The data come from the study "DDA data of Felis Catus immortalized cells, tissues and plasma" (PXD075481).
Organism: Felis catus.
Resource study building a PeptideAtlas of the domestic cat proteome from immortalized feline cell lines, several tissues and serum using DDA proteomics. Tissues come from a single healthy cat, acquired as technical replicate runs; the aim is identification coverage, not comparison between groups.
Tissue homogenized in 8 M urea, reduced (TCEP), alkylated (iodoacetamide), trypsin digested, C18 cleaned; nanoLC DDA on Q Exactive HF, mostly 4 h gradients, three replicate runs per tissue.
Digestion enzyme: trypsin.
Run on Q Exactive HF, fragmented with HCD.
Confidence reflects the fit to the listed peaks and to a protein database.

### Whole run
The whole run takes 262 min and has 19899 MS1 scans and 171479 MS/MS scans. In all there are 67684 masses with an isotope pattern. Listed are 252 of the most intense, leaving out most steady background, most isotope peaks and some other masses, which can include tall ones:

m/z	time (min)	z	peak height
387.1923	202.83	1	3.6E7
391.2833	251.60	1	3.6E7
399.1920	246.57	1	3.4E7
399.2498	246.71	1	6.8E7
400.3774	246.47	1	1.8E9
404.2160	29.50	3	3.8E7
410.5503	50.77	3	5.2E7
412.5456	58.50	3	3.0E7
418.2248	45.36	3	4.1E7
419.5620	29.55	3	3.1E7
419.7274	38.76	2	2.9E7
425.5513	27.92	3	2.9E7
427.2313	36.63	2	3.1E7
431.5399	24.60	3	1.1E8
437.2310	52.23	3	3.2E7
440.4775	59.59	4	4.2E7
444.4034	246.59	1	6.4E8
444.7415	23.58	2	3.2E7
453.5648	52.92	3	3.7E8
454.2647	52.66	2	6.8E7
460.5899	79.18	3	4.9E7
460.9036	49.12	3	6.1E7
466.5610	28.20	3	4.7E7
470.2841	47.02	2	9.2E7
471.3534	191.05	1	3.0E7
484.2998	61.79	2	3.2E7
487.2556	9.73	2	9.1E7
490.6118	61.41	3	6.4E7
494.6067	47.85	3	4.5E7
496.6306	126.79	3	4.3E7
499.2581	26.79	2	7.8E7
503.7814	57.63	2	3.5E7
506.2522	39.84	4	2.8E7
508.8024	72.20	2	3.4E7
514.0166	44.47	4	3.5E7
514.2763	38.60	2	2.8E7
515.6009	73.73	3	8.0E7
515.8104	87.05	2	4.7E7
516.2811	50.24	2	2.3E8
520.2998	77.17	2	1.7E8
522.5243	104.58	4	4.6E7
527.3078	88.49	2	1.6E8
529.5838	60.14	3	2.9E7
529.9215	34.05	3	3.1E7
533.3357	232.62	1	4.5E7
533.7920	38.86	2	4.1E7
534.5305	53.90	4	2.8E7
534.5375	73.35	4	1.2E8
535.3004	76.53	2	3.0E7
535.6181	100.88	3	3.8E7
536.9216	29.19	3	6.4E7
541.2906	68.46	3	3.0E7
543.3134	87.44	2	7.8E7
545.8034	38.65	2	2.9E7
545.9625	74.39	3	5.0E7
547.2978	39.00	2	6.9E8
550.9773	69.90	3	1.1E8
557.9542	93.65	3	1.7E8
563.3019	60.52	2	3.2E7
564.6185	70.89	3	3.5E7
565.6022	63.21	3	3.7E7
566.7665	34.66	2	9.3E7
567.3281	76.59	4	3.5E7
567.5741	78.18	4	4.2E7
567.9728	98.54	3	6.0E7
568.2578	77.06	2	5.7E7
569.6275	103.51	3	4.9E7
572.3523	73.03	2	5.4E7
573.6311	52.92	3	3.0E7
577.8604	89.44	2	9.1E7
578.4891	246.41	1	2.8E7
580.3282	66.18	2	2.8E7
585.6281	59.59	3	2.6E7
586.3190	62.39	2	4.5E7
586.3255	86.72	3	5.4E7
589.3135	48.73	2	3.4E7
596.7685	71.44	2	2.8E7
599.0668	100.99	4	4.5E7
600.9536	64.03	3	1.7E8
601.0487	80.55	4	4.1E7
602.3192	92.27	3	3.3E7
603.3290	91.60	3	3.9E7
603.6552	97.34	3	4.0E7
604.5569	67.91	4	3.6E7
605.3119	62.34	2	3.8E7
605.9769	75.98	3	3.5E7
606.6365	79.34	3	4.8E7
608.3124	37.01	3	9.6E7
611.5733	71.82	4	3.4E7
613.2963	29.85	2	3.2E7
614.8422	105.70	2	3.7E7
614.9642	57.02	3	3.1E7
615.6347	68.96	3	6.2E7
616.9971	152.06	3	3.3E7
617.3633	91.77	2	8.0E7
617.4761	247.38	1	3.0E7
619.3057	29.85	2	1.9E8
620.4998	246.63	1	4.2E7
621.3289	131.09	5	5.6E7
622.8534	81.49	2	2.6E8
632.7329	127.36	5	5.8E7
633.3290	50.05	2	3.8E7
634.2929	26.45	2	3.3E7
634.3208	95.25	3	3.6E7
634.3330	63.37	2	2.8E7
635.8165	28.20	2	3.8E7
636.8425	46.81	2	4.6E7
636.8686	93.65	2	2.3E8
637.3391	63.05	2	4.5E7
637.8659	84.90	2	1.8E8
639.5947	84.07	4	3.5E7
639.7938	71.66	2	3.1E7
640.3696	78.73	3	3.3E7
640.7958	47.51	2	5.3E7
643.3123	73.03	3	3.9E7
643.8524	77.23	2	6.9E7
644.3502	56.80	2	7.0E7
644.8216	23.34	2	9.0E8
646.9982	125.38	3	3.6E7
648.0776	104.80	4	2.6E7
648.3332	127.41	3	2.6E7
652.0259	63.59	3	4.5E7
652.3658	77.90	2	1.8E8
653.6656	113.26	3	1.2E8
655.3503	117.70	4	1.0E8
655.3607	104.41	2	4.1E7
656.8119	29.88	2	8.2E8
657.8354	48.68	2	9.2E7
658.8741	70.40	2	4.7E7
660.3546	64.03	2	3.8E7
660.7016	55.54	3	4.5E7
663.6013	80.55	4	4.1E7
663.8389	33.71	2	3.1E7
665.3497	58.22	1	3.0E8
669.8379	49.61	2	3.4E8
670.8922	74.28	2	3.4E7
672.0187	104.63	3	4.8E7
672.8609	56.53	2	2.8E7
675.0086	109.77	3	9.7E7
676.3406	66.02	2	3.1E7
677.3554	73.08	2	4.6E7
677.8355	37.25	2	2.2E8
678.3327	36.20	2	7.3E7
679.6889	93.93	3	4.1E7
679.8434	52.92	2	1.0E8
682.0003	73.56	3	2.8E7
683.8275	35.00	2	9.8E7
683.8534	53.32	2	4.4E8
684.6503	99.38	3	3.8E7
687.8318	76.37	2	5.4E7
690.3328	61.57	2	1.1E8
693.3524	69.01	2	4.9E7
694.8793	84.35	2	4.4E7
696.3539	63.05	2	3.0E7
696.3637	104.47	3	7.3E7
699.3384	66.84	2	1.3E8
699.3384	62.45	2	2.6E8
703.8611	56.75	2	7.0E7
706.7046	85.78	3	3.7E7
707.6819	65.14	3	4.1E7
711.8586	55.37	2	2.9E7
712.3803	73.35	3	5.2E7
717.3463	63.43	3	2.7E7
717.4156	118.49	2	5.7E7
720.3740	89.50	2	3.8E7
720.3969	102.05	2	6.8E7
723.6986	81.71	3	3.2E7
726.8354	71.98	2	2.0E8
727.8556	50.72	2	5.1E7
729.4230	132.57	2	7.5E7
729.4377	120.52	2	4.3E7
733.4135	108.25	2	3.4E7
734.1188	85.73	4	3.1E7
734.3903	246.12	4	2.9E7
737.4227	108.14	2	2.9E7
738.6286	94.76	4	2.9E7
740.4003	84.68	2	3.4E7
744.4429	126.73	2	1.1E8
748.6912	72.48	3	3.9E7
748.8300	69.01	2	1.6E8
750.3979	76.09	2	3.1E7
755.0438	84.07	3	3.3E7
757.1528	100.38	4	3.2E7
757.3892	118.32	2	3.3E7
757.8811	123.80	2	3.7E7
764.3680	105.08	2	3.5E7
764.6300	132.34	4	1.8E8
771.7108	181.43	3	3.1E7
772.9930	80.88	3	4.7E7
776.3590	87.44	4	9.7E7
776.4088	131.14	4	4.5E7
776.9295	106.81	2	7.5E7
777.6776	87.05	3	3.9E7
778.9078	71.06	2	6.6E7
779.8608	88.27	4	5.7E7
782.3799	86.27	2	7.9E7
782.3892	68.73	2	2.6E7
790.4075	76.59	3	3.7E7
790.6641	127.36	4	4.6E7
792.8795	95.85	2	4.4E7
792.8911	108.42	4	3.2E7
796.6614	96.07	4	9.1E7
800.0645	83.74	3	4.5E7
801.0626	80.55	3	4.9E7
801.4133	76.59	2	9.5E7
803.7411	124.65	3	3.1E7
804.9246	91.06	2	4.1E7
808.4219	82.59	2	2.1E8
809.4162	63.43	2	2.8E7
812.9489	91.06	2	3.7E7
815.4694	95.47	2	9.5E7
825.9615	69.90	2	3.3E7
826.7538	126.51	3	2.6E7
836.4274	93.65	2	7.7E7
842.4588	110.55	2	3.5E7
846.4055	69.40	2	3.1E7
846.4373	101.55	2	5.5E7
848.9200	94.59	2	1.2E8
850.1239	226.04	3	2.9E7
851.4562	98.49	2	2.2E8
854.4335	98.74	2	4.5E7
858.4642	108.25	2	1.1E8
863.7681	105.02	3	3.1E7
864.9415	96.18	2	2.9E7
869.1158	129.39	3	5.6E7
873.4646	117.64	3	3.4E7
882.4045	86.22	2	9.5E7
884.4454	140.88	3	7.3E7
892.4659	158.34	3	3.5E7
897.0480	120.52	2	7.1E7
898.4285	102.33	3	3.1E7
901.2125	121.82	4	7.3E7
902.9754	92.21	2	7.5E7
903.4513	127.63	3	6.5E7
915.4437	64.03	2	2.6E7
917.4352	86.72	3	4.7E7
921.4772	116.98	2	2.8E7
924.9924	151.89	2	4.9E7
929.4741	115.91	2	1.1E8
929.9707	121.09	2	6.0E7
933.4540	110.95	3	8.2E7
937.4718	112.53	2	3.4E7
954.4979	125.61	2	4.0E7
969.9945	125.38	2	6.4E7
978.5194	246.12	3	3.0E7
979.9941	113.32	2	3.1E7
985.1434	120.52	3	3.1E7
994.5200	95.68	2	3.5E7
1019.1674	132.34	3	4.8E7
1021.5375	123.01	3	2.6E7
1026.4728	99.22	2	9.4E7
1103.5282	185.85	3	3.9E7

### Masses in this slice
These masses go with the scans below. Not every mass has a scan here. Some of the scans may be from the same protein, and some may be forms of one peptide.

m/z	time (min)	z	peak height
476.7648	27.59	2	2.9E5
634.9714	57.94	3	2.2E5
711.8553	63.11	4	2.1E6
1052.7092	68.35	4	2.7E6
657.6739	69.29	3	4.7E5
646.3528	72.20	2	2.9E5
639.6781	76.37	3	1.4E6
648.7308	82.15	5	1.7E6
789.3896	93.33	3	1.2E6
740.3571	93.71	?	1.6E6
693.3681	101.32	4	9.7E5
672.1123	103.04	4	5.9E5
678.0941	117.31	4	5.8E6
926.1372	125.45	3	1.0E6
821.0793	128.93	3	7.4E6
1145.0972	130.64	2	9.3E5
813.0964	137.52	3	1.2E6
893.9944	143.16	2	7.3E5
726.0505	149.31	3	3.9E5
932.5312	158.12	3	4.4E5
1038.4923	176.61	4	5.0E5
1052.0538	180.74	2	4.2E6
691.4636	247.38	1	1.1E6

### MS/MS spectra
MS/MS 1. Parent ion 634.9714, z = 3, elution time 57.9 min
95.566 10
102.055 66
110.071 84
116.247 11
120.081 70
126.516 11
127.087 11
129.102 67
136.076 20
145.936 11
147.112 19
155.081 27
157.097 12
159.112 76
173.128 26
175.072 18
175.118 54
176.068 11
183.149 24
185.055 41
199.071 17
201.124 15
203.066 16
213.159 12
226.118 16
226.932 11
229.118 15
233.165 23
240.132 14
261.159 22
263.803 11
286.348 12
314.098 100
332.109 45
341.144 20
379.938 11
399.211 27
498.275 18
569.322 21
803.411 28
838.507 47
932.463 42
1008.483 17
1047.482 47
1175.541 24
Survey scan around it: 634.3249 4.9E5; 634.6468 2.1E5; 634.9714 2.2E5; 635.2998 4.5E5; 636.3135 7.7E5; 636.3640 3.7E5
Peak assignments: 175.118 -> y_1; 399.211 -> y_3; 498.275 -> y_4; 569.322 -> y_5; 803.411 -> y_7; 932.463 -> y_8; 1047.482 -> y_9; 1175.541 -> y_11; 203.066 -> b_2; 332.109 -> b_3; 185.055 -> b_2-H2O; 314.098 -> b_3-H2O; 175.072 -> a_2; 127.087 -> internal PG-CO; 155.081 -> internal PG; 173.128 -> internal LS-CO; 201.124 -> internal LS; 213.159 -> internal VL; 226.118 -> internal PGA; 229.118 -> internal EV; 341.144 -> internal PGAD; 102.055 -> immonium E; 110.071 -> immonium H; 120.081 -> immonium F
Top hit: DSEVLSPGADESFAVSHR
Probability correct: 0.99
From: Ankyrin 2 (ANK2, A0ABI7Y0V4)

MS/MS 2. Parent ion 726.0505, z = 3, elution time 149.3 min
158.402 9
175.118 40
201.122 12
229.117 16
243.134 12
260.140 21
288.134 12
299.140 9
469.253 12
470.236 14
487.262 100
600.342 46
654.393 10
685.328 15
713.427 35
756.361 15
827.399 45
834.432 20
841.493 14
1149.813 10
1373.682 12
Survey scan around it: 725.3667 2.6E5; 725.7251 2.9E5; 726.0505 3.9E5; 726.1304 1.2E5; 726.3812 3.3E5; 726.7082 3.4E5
Peak assignments: 175.118 -> y_1; 487.262 -> y_4; 600.342 -> y_5; 713.427 -> y_6; 841.493 -> y_7; 288.134 -> b_2; 469.253 -> y_4-H2O; 470.236 -> y_4-NH3; 260.140 -> a_2; 201.122 -> internal VT
Top hit: TWWNQFSVTALQLLPTNR at M+1
Probability correct: 0.80
Close rivals: TWWN[Deamidated]QFSVTALQLLPTNR, probability 0.05
From: Enoyl reductase (ER) domain-containing protein (VAT1, A0ABI7WPM1)

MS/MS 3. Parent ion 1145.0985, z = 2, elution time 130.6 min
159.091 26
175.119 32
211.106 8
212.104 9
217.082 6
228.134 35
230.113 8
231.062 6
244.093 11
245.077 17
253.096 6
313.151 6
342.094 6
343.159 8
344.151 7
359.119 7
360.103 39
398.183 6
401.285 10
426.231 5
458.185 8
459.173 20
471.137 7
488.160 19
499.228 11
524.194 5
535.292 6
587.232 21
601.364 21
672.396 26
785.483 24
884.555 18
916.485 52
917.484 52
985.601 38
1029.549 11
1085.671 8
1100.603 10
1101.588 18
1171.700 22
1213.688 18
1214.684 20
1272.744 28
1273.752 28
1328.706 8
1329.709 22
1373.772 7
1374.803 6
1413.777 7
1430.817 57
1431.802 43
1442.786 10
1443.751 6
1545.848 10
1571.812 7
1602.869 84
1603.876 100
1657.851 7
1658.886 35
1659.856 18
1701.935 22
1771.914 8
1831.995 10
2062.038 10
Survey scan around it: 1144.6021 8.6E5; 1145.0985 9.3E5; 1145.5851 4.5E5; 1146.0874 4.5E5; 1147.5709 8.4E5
Peak assignments: 175.119 -> y_1; 535.292 -> y_4; 916.485 -> y_7; 1029.549 -> y_8; 1100.603 -> y_9; 1213.688 -> y_10; 1328.706 -> y_11; 1657.851 -> y_14; 398.183 -> b_3-H2O; 499.228 -> b_4-H2O; 917.484 -> b_16-H2O++; 159.091 -> immonium W; 1214.684 -> y_10 M+1; 1329.709 -> y_11 M+1
Top hit: WTQTLSELDLALPFHVNFR at M+2
Probability correct: 0.90
From: Nuclear migration protein nudC (NUDC, A0ABI8A7A7)

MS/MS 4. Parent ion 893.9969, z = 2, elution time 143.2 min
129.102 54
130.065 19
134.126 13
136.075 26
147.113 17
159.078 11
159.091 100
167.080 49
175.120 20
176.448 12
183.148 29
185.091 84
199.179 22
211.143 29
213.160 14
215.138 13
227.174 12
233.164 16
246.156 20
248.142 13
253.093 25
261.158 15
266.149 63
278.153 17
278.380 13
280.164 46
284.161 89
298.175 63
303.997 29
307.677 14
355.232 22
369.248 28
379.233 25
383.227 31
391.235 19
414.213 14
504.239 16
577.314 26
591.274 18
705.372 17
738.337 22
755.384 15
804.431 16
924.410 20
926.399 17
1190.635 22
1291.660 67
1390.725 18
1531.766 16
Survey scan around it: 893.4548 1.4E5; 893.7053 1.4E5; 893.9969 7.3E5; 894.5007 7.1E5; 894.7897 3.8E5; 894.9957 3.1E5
Peak assignments: 147.113 -> y_1; 278.153 -> y_2; 391.235 -> y_3; 577.314 -> y_4; 705.372 -> y_5; 804.431 -> y_6; 1190.635 -> y_10; 1291.660 -> y_11; 1390.725 -> y_12; 211.143 -> b_2; 298.175 -> b_3; 129.102 -> y_1-H2O; 280.164 -> b_3-H2O; 379.233 -> b_4-H2O; 183.148 -> a_2; 266.149 -> internal PSV-H2O; 284.161 -> internal PSV; 383.227 -> internal PSVV; 414.213 -> internal VQW; 159.091 -> immonium W
Top hit: IPSVVTGTDIVQWLMK
Probability correct: 0.99
From: Regulator of G protein signaling 6 (RGS6, A0ABI7Y724)

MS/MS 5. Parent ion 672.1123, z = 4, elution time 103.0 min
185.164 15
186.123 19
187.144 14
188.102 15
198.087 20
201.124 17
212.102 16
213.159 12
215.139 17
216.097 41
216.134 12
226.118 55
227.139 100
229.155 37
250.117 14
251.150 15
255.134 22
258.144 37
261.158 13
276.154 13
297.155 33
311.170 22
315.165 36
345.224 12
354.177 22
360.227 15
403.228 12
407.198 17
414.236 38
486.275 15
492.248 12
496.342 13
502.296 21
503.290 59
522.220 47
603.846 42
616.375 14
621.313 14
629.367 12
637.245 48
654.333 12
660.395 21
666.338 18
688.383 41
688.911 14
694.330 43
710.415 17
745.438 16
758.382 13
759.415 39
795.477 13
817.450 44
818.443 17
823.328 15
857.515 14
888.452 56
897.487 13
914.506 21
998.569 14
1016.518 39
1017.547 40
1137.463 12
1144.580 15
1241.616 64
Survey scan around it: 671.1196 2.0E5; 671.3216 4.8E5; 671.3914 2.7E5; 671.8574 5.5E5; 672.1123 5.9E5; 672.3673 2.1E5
Peak assignments: 403.228 -> y_3; 502.296 -> y_4; 688.383 -> y_5; 759.415 -> y_6; 888.452 -> y_7; 1016.518 -> y_8; 1144.580 -> y_9; 1241.616 -> y_10; 621.313 -> y_10++
Top hit: ASSGLPRNTVVLFVPQQEAWVVER at M+3
Probability correct: 0.45
Close rivals: ASSGLPRN[Deamidated]TVVLFVPQQEAWVVER at M+2, probability 0.45
From: Band 7 domain-containing protein (STOML2, A0ABI7WVI0)

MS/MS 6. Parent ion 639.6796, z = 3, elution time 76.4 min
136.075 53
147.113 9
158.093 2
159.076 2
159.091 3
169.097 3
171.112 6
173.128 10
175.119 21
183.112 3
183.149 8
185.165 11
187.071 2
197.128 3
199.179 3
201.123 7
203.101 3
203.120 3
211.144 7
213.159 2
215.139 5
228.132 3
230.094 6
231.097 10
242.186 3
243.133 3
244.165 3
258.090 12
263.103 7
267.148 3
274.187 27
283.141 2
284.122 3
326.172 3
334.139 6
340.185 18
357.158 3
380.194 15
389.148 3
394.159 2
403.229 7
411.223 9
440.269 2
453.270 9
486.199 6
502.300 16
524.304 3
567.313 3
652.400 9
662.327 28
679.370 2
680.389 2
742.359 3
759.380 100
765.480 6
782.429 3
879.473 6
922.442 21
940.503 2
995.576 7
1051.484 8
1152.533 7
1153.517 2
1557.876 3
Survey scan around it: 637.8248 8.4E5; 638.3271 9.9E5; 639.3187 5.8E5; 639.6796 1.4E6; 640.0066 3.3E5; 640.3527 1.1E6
Peak assignments: 175.119 -> y_1; 274.187 -> y_2; 403.229 -> y_3; 502.300 -> y_4; 662.327 -> y_5; 759.380 -> y_6; 380.194 -> y_6++; 922.442 -> y_7; 1051.484 -> y_8; 1152.533 -> y_9; 242.186 -> b_2; 652.400 -> b_6; 765.480 -> b_7; 995.576 -> b_9; 158.093 -> y_1-NH3; 742.359 -> y_6-NH3; 197.128 -> b_4-NH3++; 169.097 -> internal AP; 183.149 -> internal PL-CO; 203.101 -> internal TE-CO; 211.144 -> internal PL; 215.139 -> internal IT; 230.094 -> internal PC[Carbamidomethyl]-CO; 231.097 -> internal TE; 243.133 -> internal LE; 258.090 -> internal PC[Carbamidomethyl]; 340.185 -> internal PLE; 357.158 -> internal PC[Carbamidomethyl]V; 389.148 -> internal C[Carbamidomethyl]VE; 394.159 -> internal TEY; 411.223 -> internal APLE; 453.270 -> internal PLEI; 486.199 -> internal PC[Carbamidomethyl]VE; 136.075 -> immonium Y
Top hit: LKAPLEITEYPC[Carbamidomethyl]VEVR
Probability correct: 0.99
From: Ankyrin 2 (ANK2, A0ABI7Y0V4)

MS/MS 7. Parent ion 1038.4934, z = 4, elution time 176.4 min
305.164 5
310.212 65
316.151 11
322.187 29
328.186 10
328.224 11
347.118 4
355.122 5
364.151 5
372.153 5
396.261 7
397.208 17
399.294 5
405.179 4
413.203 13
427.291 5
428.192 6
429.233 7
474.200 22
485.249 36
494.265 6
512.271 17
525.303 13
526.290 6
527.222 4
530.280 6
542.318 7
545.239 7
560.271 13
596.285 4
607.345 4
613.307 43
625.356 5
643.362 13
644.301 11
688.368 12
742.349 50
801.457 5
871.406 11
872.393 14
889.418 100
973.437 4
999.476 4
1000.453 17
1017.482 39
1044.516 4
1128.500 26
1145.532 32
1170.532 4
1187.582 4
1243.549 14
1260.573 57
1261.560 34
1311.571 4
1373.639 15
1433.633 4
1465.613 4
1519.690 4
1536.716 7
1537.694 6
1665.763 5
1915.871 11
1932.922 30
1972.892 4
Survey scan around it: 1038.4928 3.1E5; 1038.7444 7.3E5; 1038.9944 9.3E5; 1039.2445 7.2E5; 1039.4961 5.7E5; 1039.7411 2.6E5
Peak assignments: 322.187 -> y_2; 485.249 -> y_3; 613.307 -> y_4; 742.349 -> y_5; 889.418 -> y_6; 1017.482 -> y_7; 1145.532 -> y_8; 1260.573 -> y_9; 1373.639 -> y_10; 1536.716 -> y_11; 1665.763 -> y_12; 1932.922 -> y_15; 328.224 -> b_3; 427.291 -> b_4; 542.318 -> b_5; 643.362 -> b_6; 1187.582 -> b_12; 305.164 -> y_2-NH3; 596.285 -> y_4-NH3; 871.406 -> y_6-H2O; 872.393 -> y_6-NH3; 999.476 -> y_7-H2O; 1000.453 -> y_7-NH3; 1128.500 -> y_8-NH3; 1243.549 -> y_9-NH3; 1519.690 -> y_11-NH3; 1915.871 -> y_15-NH3; 310.212 -> b_3-H2O; 625.356 -> b_6-H2O; 399.294 -> a_4; 316.151 -> internal VDT; 328.186 -> internal IVD; 347.118 -> internal C[Carbamidomethyl]W; 364.151 -> internal AEY; 372.153 -> internal DQQ; 396.261 -> internal KPVA; 397.208 -> internal PVAE; 405.179 -> internal QFE; 413.203 -> internal VDTP; 429.233 -> internal TIVD; 474.200 -> internal PGFGD; 545.239 -> internal PGFGDA; 560.271 -> internal PVAEY
Top hit: LTIVDTPGFGDAVNNTEC[Carbamidomethyl]WKPVAEYIDQQFEQYFR
Probability correct: 0.99
From: Septin 4 (A0ABI7ZRM9)

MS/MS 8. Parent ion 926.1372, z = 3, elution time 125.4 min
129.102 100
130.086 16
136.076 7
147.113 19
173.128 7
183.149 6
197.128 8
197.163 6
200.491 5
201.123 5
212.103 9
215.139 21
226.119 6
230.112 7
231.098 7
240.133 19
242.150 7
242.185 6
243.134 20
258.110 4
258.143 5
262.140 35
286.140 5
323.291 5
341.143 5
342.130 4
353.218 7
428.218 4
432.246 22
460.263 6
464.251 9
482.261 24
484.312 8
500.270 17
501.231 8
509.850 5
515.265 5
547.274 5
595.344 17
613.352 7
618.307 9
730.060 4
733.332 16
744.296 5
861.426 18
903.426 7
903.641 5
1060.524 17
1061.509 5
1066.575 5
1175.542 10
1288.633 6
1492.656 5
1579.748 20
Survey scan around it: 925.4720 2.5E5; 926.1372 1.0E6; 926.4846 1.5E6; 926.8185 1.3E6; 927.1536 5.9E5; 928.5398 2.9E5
Peak assignments: 147.113 -> y_1; 262.140 -> y_2; 432.246 -> y_4; 547.274 -> y_5; 618.307 -> y_6; 733.332 -> y_7; 861.426 -> y_8; 1060.524 -> y_10; 1175.542 -> y_11; 1288.633 -> y_12; 1579.748 -> y_15; 243.134 -> b_2; 500.270 -> b_4; 613.352 -> b_5; 129.102 -> y_1-H2O; 130.086 -> y_1-NH3; 353.218 -> b_3-H2O; 482.261 -> b_4-H2O; 595.344 -> b_5-H2O; 1066.575 -> b_9-H2O; 215.139 -> a_2; 173.128 -> internal LS-CO; 201.123 -> internal LS; 212.103 -> internal QT-H2O; 230.112 -> internal QT; 231.098 -> internal TE; 240.133 -> internal KE-H2O; 242.150 -> internal LQ; 242.185 -> internal LK; 258.110 -> internal ADA; 258.143 -> internal KE; 286.140 -> internal DAV; 484.312 -> internal LKEL
Top hit: ELKELLQTELSGFLDAQKDADAVDK
Probability correct: 0.99
From: Protein S100-A1 (S100A1, A0ABI7WT76)

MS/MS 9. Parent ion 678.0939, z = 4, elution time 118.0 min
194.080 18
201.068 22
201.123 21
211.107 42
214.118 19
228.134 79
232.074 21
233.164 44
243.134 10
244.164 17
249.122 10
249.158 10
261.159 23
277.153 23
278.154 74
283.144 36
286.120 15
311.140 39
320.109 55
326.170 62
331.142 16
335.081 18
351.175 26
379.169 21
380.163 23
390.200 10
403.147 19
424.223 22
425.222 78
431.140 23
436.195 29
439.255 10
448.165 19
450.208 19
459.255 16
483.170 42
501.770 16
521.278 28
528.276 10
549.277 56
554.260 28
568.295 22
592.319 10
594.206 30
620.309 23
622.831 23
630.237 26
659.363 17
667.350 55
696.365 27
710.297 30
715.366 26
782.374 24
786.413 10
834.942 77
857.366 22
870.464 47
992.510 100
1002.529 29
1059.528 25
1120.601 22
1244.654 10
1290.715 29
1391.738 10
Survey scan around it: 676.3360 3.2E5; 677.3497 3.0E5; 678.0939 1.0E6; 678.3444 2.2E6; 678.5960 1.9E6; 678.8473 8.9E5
Peak assignments: 278.154 -> y_2; 425.222 -> y_3; 554.260 -> y_4; 667.350 -> y_5; 782.374 -> y_6; 992.510 -> y_8; 1120.601 -> y_9; 1290.715 -> y_11; 786.413 -> y_14++; 834.942 -> y_15++; 870.464 -> y_16++; 228.134 -> b_2; 331.142 -> b_3; 710.297 -> b_6; 857.366 -> b_7; 211.107 -> b_2-NH3; 320.109 -> internal CCL; 326.170 -> internal PLD; 335.081 -> internal QCC; 379.169 -> internal PSGH; 380.163 -> internal CLY; 390.200 -> internal IEF; 424.223 -> internal LYF; 436.195 -> internal PSGHG; 439.255 -> internal PLDI; 448.165 -> internal QCCL; 483.170 -> internal CCLY; 549.277 -> internal PSGHGL; 568.295 -> internal PLDIE; 715.366 -> internal PLDIEF
Top hit: VQCCLYFIAPSGHGLKPLDIEFMK
Probability correct: 0.99
From: Septin (SEPTIN7, A0ABI7WKN7)

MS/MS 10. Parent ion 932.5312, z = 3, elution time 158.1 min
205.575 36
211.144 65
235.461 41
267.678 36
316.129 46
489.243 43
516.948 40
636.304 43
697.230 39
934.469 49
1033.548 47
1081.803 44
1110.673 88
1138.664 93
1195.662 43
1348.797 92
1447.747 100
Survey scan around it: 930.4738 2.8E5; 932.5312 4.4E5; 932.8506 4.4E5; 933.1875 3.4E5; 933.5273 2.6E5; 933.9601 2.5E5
Peak assignments: 489.243 -> y_4; 636.304 -> y_5; 934.469 -> y_8; 1033.548 -> y_9; 1447.747 -> y_13; 1138.664 -> b_12; 1348.797 -> b_14; 1110.673 -> a_12; 211.144 -> internal IP; 316.129 -> internal PSM
Top hit: ALGAALGRPAFIPLPSMVVQAVFGQER
Probability correct: 0.60
From: Short chain dehydrogenase/reductase family 39U member 1 (SDR39U1, A0ABI7Y9Z7), if the peptide is right

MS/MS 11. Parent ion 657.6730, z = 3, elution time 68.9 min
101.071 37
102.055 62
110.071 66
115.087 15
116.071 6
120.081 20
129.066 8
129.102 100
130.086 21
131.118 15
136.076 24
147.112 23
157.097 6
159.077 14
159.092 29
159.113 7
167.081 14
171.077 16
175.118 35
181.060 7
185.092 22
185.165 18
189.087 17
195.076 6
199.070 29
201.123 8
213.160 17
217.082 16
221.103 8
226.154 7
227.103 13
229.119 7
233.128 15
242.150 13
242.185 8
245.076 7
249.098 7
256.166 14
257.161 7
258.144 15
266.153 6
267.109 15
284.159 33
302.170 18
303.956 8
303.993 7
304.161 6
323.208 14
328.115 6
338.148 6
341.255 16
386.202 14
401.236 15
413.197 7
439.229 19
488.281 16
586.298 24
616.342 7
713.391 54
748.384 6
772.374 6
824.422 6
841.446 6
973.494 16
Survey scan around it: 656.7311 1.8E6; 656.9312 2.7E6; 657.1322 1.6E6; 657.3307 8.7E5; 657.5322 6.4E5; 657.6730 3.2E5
Peak assignments: 175.118 -> y_1; 304.161 -> y_2; 488.281 -> y_4; 616.342 -> y_5; 713.391 -> y_6; 841.446 -> y_7; 189.087 -> b_2; 302.170 -> b_3; 401.236 -> b_4; 824.422 -> y_7-NH3; 171.077 -> b_2-H2O; 284.159 -> b_3-H2O; 101.071 -> immonium Q; 102.055 -> immonium E
Top hit: TSLVIVESADDQPQALER
Probability correct: 0.99
From: Ankyrin 2 (ANK2, A0ABI7Y0V4)

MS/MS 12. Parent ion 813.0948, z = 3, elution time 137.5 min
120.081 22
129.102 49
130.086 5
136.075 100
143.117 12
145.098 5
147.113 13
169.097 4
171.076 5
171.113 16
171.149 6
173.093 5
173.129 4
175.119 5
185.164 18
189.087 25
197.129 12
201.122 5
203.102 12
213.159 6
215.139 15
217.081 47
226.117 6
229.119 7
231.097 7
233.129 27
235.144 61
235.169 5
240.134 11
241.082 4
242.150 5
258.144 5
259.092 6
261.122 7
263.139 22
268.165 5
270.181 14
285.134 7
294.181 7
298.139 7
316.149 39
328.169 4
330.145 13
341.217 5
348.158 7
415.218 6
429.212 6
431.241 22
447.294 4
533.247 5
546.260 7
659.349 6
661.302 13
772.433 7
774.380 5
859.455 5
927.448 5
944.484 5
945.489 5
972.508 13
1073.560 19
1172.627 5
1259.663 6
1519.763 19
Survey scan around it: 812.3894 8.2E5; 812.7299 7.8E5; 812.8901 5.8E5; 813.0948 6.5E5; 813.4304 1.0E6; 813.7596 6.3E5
Peak assignments: 147.113 -> y_1; 294.181 -> y_2; 431.241 -> y_3; 546.260 -> y_4; 659.349 -> y_5; 772.433 -> y_6; 972.508 -> y_8; 1073.560 -> y_9; 1172.627 -> y_10; 1259.663 -> y_11; 1519.763 -> y_13; 263.139 -> b_2; 129.102 -> y_1-H2O; 130.086 -> y_1-NH3; 235.144 -> a_2; 226.117 -> internal GAP; 242.150 -> internal IGA; 270.181 -> internal VIG; 298.139 -> internal VSE-H2O; 316.149 -> internal VSE; 341.217 -> internal VIGA; 415.218 -> internal VSEV; 120.081 -> immonium F; 136.075 -> immonium Y
Top hit: YVSEVVIGAPYSVTAELLDHFK
Probability correct: 0.99
From: ethanolamine-phosphate cytidylyltransferase (PCYT2, A0ABI7YHN7)

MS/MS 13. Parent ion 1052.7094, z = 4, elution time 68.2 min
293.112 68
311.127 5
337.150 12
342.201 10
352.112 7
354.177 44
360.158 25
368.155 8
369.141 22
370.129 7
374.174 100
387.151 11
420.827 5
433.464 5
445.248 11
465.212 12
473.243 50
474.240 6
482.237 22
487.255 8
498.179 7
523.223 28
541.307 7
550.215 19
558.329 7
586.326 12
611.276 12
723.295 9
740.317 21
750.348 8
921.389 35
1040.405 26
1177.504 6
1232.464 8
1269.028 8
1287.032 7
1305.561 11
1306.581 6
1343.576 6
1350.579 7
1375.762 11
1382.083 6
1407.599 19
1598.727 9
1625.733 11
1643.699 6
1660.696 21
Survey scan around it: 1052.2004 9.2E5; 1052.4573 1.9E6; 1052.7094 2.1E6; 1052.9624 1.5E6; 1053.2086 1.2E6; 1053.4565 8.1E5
Peak assignments: 311.127 -> y_2; 921.389 -> y_7; 1177.504 -> y_9; 374.174 -> b_3; 473.243 -> b_4; 586.326 -> b_5; 1625.733 -> b_14; 1382.083 -> b_24++; 293.112 -> y_2-H2O; 550.215 -> y_4-H2O; 1350.579 -> y_22-H2O++; 445.248 -> a_4; 558.329 -> a_5; 342.201 -> internal EVL; 354.177 -> internal QQP; 360.158 -> internal MEV; 369.141 -> internal EEQ-H2O; 387.151 -> internal EEQ; 482.237 -> internal QQPQ; 523.223 -> internal HEQQ; 611.276 -> internal PQQQE; 740.317 -> internal PQQQEE
Top hit: LMEVLYASEEHEGHPEEPEAEEQVHEQQPQQQEEY at M+2
Probability correct: 0.45
Close rivals: LMEVLYASEEHEGHPEEPEAEEQ[Deamidated]VHEQQPQQQEEY at M+1, probability 0.05
From: Microtubule associated protein RP/EB family member 2 (MAPRE2, A0ABI7XK35), if the peptide is right

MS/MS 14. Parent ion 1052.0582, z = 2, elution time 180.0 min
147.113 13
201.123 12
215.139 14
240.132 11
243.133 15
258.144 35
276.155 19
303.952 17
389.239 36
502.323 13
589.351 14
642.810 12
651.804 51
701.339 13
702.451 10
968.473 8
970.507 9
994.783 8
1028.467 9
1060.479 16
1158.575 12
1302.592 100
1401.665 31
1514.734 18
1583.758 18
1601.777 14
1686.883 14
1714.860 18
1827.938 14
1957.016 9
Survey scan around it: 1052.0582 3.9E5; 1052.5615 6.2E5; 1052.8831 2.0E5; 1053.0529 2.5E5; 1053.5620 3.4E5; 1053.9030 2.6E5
Peak assignments: 147.113 -> y_1; 276.155 -> y_2; 389.239 -> y_3; 589.351 -> y_5; 1514.734 -> b_15; 1714.860 -> b_17; 1827.938 -> b_18; 258.144 -> y_2-H2O
Top hit: HVGGPMFYASTVGLPTVLEK
Probability correct: 0.60
From: Peroxisomal bifunctional enzyme (EHHADH, A0ABI8A615), if the peptide is right

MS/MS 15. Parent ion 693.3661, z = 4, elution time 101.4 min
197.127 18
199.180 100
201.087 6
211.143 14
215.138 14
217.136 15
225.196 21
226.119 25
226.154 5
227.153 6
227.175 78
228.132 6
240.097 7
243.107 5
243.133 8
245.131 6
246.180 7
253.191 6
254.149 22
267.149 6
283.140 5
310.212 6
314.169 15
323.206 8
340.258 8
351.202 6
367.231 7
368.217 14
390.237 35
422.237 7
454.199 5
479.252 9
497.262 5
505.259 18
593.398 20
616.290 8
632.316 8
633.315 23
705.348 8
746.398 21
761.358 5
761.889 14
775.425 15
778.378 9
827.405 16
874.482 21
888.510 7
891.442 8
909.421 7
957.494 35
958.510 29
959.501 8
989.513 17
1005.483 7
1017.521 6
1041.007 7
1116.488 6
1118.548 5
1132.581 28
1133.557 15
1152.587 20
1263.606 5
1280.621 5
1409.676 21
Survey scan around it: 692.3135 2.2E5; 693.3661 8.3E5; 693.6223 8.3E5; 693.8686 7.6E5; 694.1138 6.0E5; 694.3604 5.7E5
Peak assignments: 246.180 -> y_2; 390.237 -> y_4; 505.259 -> y_5; 633.315 -> y_6; 746.398 -> y_7; 874.482 -> y_8; 989.513 -> y_9; 1152.587 -> y_10; 1409.676 -> y_12; 705.348 -> y_12++; 761.889 -> y_13++; 827.405 -> y_14++; 891.442 -> y_15++; 1005.483 -> y_18++; 1041.007 -> y_19++; 227.175 -> b_2; 340.258 -> b_3; 593.398 -> b_6; 616.290 -> y_6-NH3; 1263.606 -> y_11-NH3; 632.316 -> y_11-NH3++; 199.180 -> a_2; 197.127 -> internal PV; 211.143 -> internal LP; 215.138 -> internal LE-CO; 217.136 -> internal ML-CO; 226.119 -> internal GPA; 243.107 -> internal NQ; 243.133 -> internal LE; 245.131 -> internal ML; 254.149 -> internal PVG; 283.140 -> internal GPAG; 310.212 -> internal LPV; 351.202 -> internal PVGP; 367.231 -> internal LPVG; 422.237 -> internal PVGPA
Top hit: LILPVGPAGGNQMLEQYDKLQDGSVK
Probability correct: 0.99
From: Protein-L-isoaspartate(D-aspartate) O-methyltransferase (PCMT1, A0ABI7XJ35)

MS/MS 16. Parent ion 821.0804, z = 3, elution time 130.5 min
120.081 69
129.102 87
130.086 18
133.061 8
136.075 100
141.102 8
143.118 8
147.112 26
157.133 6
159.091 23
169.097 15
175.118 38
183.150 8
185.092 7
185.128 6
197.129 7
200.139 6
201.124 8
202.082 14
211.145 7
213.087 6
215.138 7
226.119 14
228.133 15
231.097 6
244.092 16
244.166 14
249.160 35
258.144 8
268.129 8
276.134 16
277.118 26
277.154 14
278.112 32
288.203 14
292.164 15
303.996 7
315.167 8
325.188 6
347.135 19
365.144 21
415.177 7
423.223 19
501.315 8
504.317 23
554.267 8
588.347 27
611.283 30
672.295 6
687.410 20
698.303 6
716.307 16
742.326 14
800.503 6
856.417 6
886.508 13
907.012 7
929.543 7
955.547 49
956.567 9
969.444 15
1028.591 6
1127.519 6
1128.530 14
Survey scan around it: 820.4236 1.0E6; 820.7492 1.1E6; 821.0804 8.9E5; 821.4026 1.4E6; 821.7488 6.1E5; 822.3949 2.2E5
Peak assignments: 175.118 -> y_1; 501.315 -> y_5; 588.347 -> y_6; 687.410 -> y_7; 800.503 -> y_8; 929.543 -> y_9; 1028.591 -> y_10; 672.295 -> b_6; 143.118 -> a_2; 120.081 -> immonium F; 136.075 -> immonium Y
Top hit: AVC[Carbamidomethyl]GFHLGYLEGEVELVSGVVAR
Probability correct: 0.90
From: Enoyl reductase (ER) domain-containing protein (VAT1, A0ABI7WPM1)

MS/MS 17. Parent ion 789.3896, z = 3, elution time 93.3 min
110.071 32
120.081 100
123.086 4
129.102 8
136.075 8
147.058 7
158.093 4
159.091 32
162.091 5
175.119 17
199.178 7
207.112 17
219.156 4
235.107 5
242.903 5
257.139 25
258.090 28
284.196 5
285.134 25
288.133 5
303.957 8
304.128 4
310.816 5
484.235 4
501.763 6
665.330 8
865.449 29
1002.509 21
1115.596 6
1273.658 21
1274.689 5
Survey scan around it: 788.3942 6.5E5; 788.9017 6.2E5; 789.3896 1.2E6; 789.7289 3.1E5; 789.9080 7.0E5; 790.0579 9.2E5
Peak assignments: 175.119 -> y_1; 665.330 -> y_6; 865.449 -> y_8; 1002.509 -> y_9; 501.763 -> y_9++; 1115.596 -> y_10; 1273.658 -> y_12; 235.107 -> b_2; 158.093 -> y_1-NH3; 304.128 -> b_3-H2O; 207.112 -> a_2; 288.133 -> internal TW; 110.071 -> immonium H; 120.081 -> immonium F; 136.075 -> immonium Y; 159.091 -> immonium W
Top hit: FSSETWQNLGTLHSLAQAGYR
Probability correct: 0.90
From: Putative protein-lysine deacylase ABHD14B (ABHD14B, A0ABI8A1N4)

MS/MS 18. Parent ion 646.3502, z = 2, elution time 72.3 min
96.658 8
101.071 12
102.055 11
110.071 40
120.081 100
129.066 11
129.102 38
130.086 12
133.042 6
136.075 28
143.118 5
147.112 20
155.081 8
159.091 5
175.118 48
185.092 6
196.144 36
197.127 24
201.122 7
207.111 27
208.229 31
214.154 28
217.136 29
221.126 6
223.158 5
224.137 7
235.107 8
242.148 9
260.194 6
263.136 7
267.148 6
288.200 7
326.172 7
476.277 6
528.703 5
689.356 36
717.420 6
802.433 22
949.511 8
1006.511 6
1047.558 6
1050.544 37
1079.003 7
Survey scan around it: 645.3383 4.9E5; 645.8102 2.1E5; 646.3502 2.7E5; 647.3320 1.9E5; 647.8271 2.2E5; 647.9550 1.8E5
Peak assignments: 175.118 -> y_1; 689.356 -> y_6; 802.433 -> y_7; 949.511 -> y_8; 1050.544 -> y_9; 242.148 -> b_2; 224.137 -> b_2-H2O; 326.172 -> b_3-NH3; 101.071 -> a_1; 214.154 -> a_2; 201.122 -> internal LS; 120.081 -> immonium F
Top hit: QITFLSAQIDR
Probability correct: 0.99
From: Regulator of G protein signaling 6 (RGS6, A0ABI7Y724)

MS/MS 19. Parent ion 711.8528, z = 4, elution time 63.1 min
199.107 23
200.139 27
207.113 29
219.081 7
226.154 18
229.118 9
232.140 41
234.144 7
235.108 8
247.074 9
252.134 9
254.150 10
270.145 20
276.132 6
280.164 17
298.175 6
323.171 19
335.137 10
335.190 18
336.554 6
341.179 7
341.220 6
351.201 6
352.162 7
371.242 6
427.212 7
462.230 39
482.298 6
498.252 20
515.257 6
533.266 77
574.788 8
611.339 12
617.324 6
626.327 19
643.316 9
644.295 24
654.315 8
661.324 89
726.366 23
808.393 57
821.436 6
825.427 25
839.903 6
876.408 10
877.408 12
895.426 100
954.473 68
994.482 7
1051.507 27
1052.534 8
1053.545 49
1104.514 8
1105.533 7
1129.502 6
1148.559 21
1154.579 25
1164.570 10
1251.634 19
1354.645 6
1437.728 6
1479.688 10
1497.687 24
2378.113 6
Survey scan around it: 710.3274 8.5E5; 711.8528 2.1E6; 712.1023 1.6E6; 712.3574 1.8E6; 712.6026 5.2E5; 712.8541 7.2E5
Peak assignments: 232.140 -> y_2; 462.230 -> y_4; 533.266 -> y_5; 661.324 -> y_6; 808.393 -> y_7; 895.426 -> y_8; 994.482 -> y_9; 1051.507 -> y_10; 1148.559 -> y_11; 574.788 -> y_11++; 200.139 -> b_2; 341.220 -> b_7++; 515.257 -> y_5-H2O; 643.316 -> y_6-H2O; 644.295 -> y_6-NH3; 877.408 -> y_8-H2O; 280.164 -> b_3-NH3; 351.201 -> b_4-NH3; 617.324 -> b_13-H2O++; 839.903 -> b_17-H2O++; 207.113 -> internal SF-CO; 226.154 -> internal KP; 235.108 -> internal SF; 252.134 -> internal PAT-H2O; 254.150 -> internal PGV; 270.145 -> internal PAT; 276.132 -> internal FQ; 341.179 -> internal SPGV; 482.298 -> internal PATVL
Top hit: AKPATVLTTHSSGWDGSPGVSFQATEGR
Probability correct: 0.90
From: MAP6 domain containing 1 (MAP6D1, A0ABI7XU45)

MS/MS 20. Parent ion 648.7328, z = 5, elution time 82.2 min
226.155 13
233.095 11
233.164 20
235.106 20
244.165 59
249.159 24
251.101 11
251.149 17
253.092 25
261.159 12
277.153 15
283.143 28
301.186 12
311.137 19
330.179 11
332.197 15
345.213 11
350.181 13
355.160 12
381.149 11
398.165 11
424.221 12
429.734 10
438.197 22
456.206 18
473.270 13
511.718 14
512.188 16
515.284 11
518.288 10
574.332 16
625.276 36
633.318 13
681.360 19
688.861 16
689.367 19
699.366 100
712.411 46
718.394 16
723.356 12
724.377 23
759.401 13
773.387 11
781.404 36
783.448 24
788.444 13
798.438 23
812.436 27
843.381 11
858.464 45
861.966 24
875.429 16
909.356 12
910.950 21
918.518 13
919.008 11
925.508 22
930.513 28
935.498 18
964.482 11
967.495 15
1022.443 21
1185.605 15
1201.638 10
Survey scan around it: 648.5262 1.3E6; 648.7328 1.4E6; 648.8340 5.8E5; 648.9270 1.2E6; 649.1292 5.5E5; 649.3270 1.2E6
Peak assignments: 244.165 -> y_2; 345.213 -> y_3; 473.270 -> y_5; 699.366 -> y_7; 798.438 -> y_8; 935.498 -> y_9; 718.394 -> y_13++; 812.436 -> y_15++; 861.966 -> y_16++; 918.518 -> y_17++; 332.197 -> b_3; 843.381 -> b_7; 226.155 -> y_2-H2O; 681.360 -> y_7-H2O; 781.404 -> y_8-NH3; 355.160 -> internal PEGA; 381.149 -> internal QHD; 398.165 -> internal DPAN; 456.206 -> internal PEGAT; 512.188 -> internal MQHD
Top hit: AFLMQHDPANDYLVTSHIHLHVPEGATPK at M+1
Probability correct: 0.80
Close rivals: AFLMQHDPAN[Deamidated]DYLVTSHIHLHVPEGATPK, probability 0.10
From: Lon protease homolog, mitochondrial (LONP1, A0ABI7ZML1)

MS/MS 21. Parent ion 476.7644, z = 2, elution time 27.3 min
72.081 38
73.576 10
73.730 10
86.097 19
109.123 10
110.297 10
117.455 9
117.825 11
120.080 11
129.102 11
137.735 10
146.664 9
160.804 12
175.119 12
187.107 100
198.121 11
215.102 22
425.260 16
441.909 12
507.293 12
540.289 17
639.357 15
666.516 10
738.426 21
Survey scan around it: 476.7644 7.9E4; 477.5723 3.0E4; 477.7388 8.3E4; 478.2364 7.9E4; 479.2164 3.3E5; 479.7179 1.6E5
Peak assignments: 175.119 -> y_1; 425.260 -> y_3; 540.289 -> y_4; 639.357 -> y_5; 738.426 -> y_6; 215.102 -> b_2; 187.107 -> a_2; 72.081 -> immonium V; 86.097 -> immonium L/I
Top hit: DVVVDIHR
Probability correct: 0.99
From: Nuclear migration protein nudC (NUDC, A0ABI8A7A7)

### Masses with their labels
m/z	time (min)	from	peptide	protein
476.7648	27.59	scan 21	DVVVDIHR	NUDC
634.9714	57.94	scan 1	DSEVLSPGADESFAVSHR	ANK2
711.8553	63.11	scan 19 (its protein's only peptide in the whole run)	AKPATVLTTHSSGWDGSPGVSFQATEGR	MAP6D1 (rests on one peptide)
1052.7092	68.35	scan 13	LMEVLYASEEHEGHPEEPEAEEQVHEQQPQQQEEY at M+2 (only a guess)	MAPRE2, if the peptide is right
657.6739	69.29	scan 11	TSLVIVESADDQPQALER	ANK2
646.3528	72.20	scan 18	QITFLSAQIDR	RGS6
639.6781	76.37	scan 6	LKAPLEITEYPC[Carbamidomethyl]VEVR	ANK2
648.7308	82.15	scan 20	AFLMQHDPANDYLVTSHIHLHVPEGATPK at M+1 (uncertain)	LONP1
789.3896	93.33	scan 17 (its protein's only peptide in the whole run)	FSSETWQNLGTLHSLAQAGYR	ABHD14B (rests on one peptide)
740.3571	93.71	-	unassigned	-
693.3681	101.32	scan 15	LILPVGPAGGNQMLEQYDKLQDGSVK	PCMT1
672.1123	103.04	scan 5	ASSGLPRNTVVLFVPQQEAWVVER at M+3 (uncertain)	STOML2
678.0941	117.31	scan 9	VQCCLYFIAPSGHGLKPLDIEFMK	SEPTIN7
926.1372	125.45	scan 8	ELKELLQTELSGFLDAQKDADAVDK	S100A1
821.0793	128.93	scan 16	AVC[Carbamidomethyl]GFHLGYLEGEVELVSGVVAR	VAT1
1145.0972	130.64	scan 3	WTQTLSELDLALPFHVNFR at M+2	NUDC
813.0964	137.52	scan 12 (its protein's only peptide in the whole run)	YVSEVVIGAPYSVTAELLDHFK	PCYT2 (rests on one peptide)
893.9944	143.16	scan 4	IPSVVTGTDIVQWLMK	RGS6
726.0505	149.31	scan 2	TWWNQFSVTALQLLPTNR at M+1 (uncertain)	VAT1
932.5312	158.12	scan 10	ALGAALGRPAFIPLPSMVVQAVFGQER (uncertain)	SDR39U1, if the peptide is right
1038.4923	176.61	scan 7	LTIVDTPGFGDAVNNTEC[Carbamidomethyl]WKPVAEYIDQQFEQYFR	Septin 4 (A0ABI7ZRM9)
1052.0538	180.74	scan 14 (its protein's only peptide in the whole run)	HVGGPMFYASTVGLPTVLEK (uncertain)	EHHADH, if the peptide is right (rests on one peptide)
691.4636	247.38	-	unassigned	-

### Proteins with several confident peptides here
- Scans 1, 6 and 11: 3 peptides of Ankyrin 2 (ANK2, A0ABI7Y0V4). These scans cover residues 1631-1646, 2443-2460 and 3867-3884 of its 4159 residues.
- Scans 2 and 16: 2 peptides of Enoyl reductase (ER) domain-containing protein (VAT1, A0ABI7WPM1). These scans cover residues 390-430 of its 479 residues.
- Scans 3 and 21: 2 peptides of Nuclear migration protein nudC (NUDC, A0ABI8A7A7). These scans cover residues 175-193 and 198-205 of its 332 residues.
- Scans 4 and 18: 2 peptides of Regulator of G protein signaling 6 (RGS6, A0ABI7Y724). These scans cover residues 56-71 and 264-274 of its 551 residues.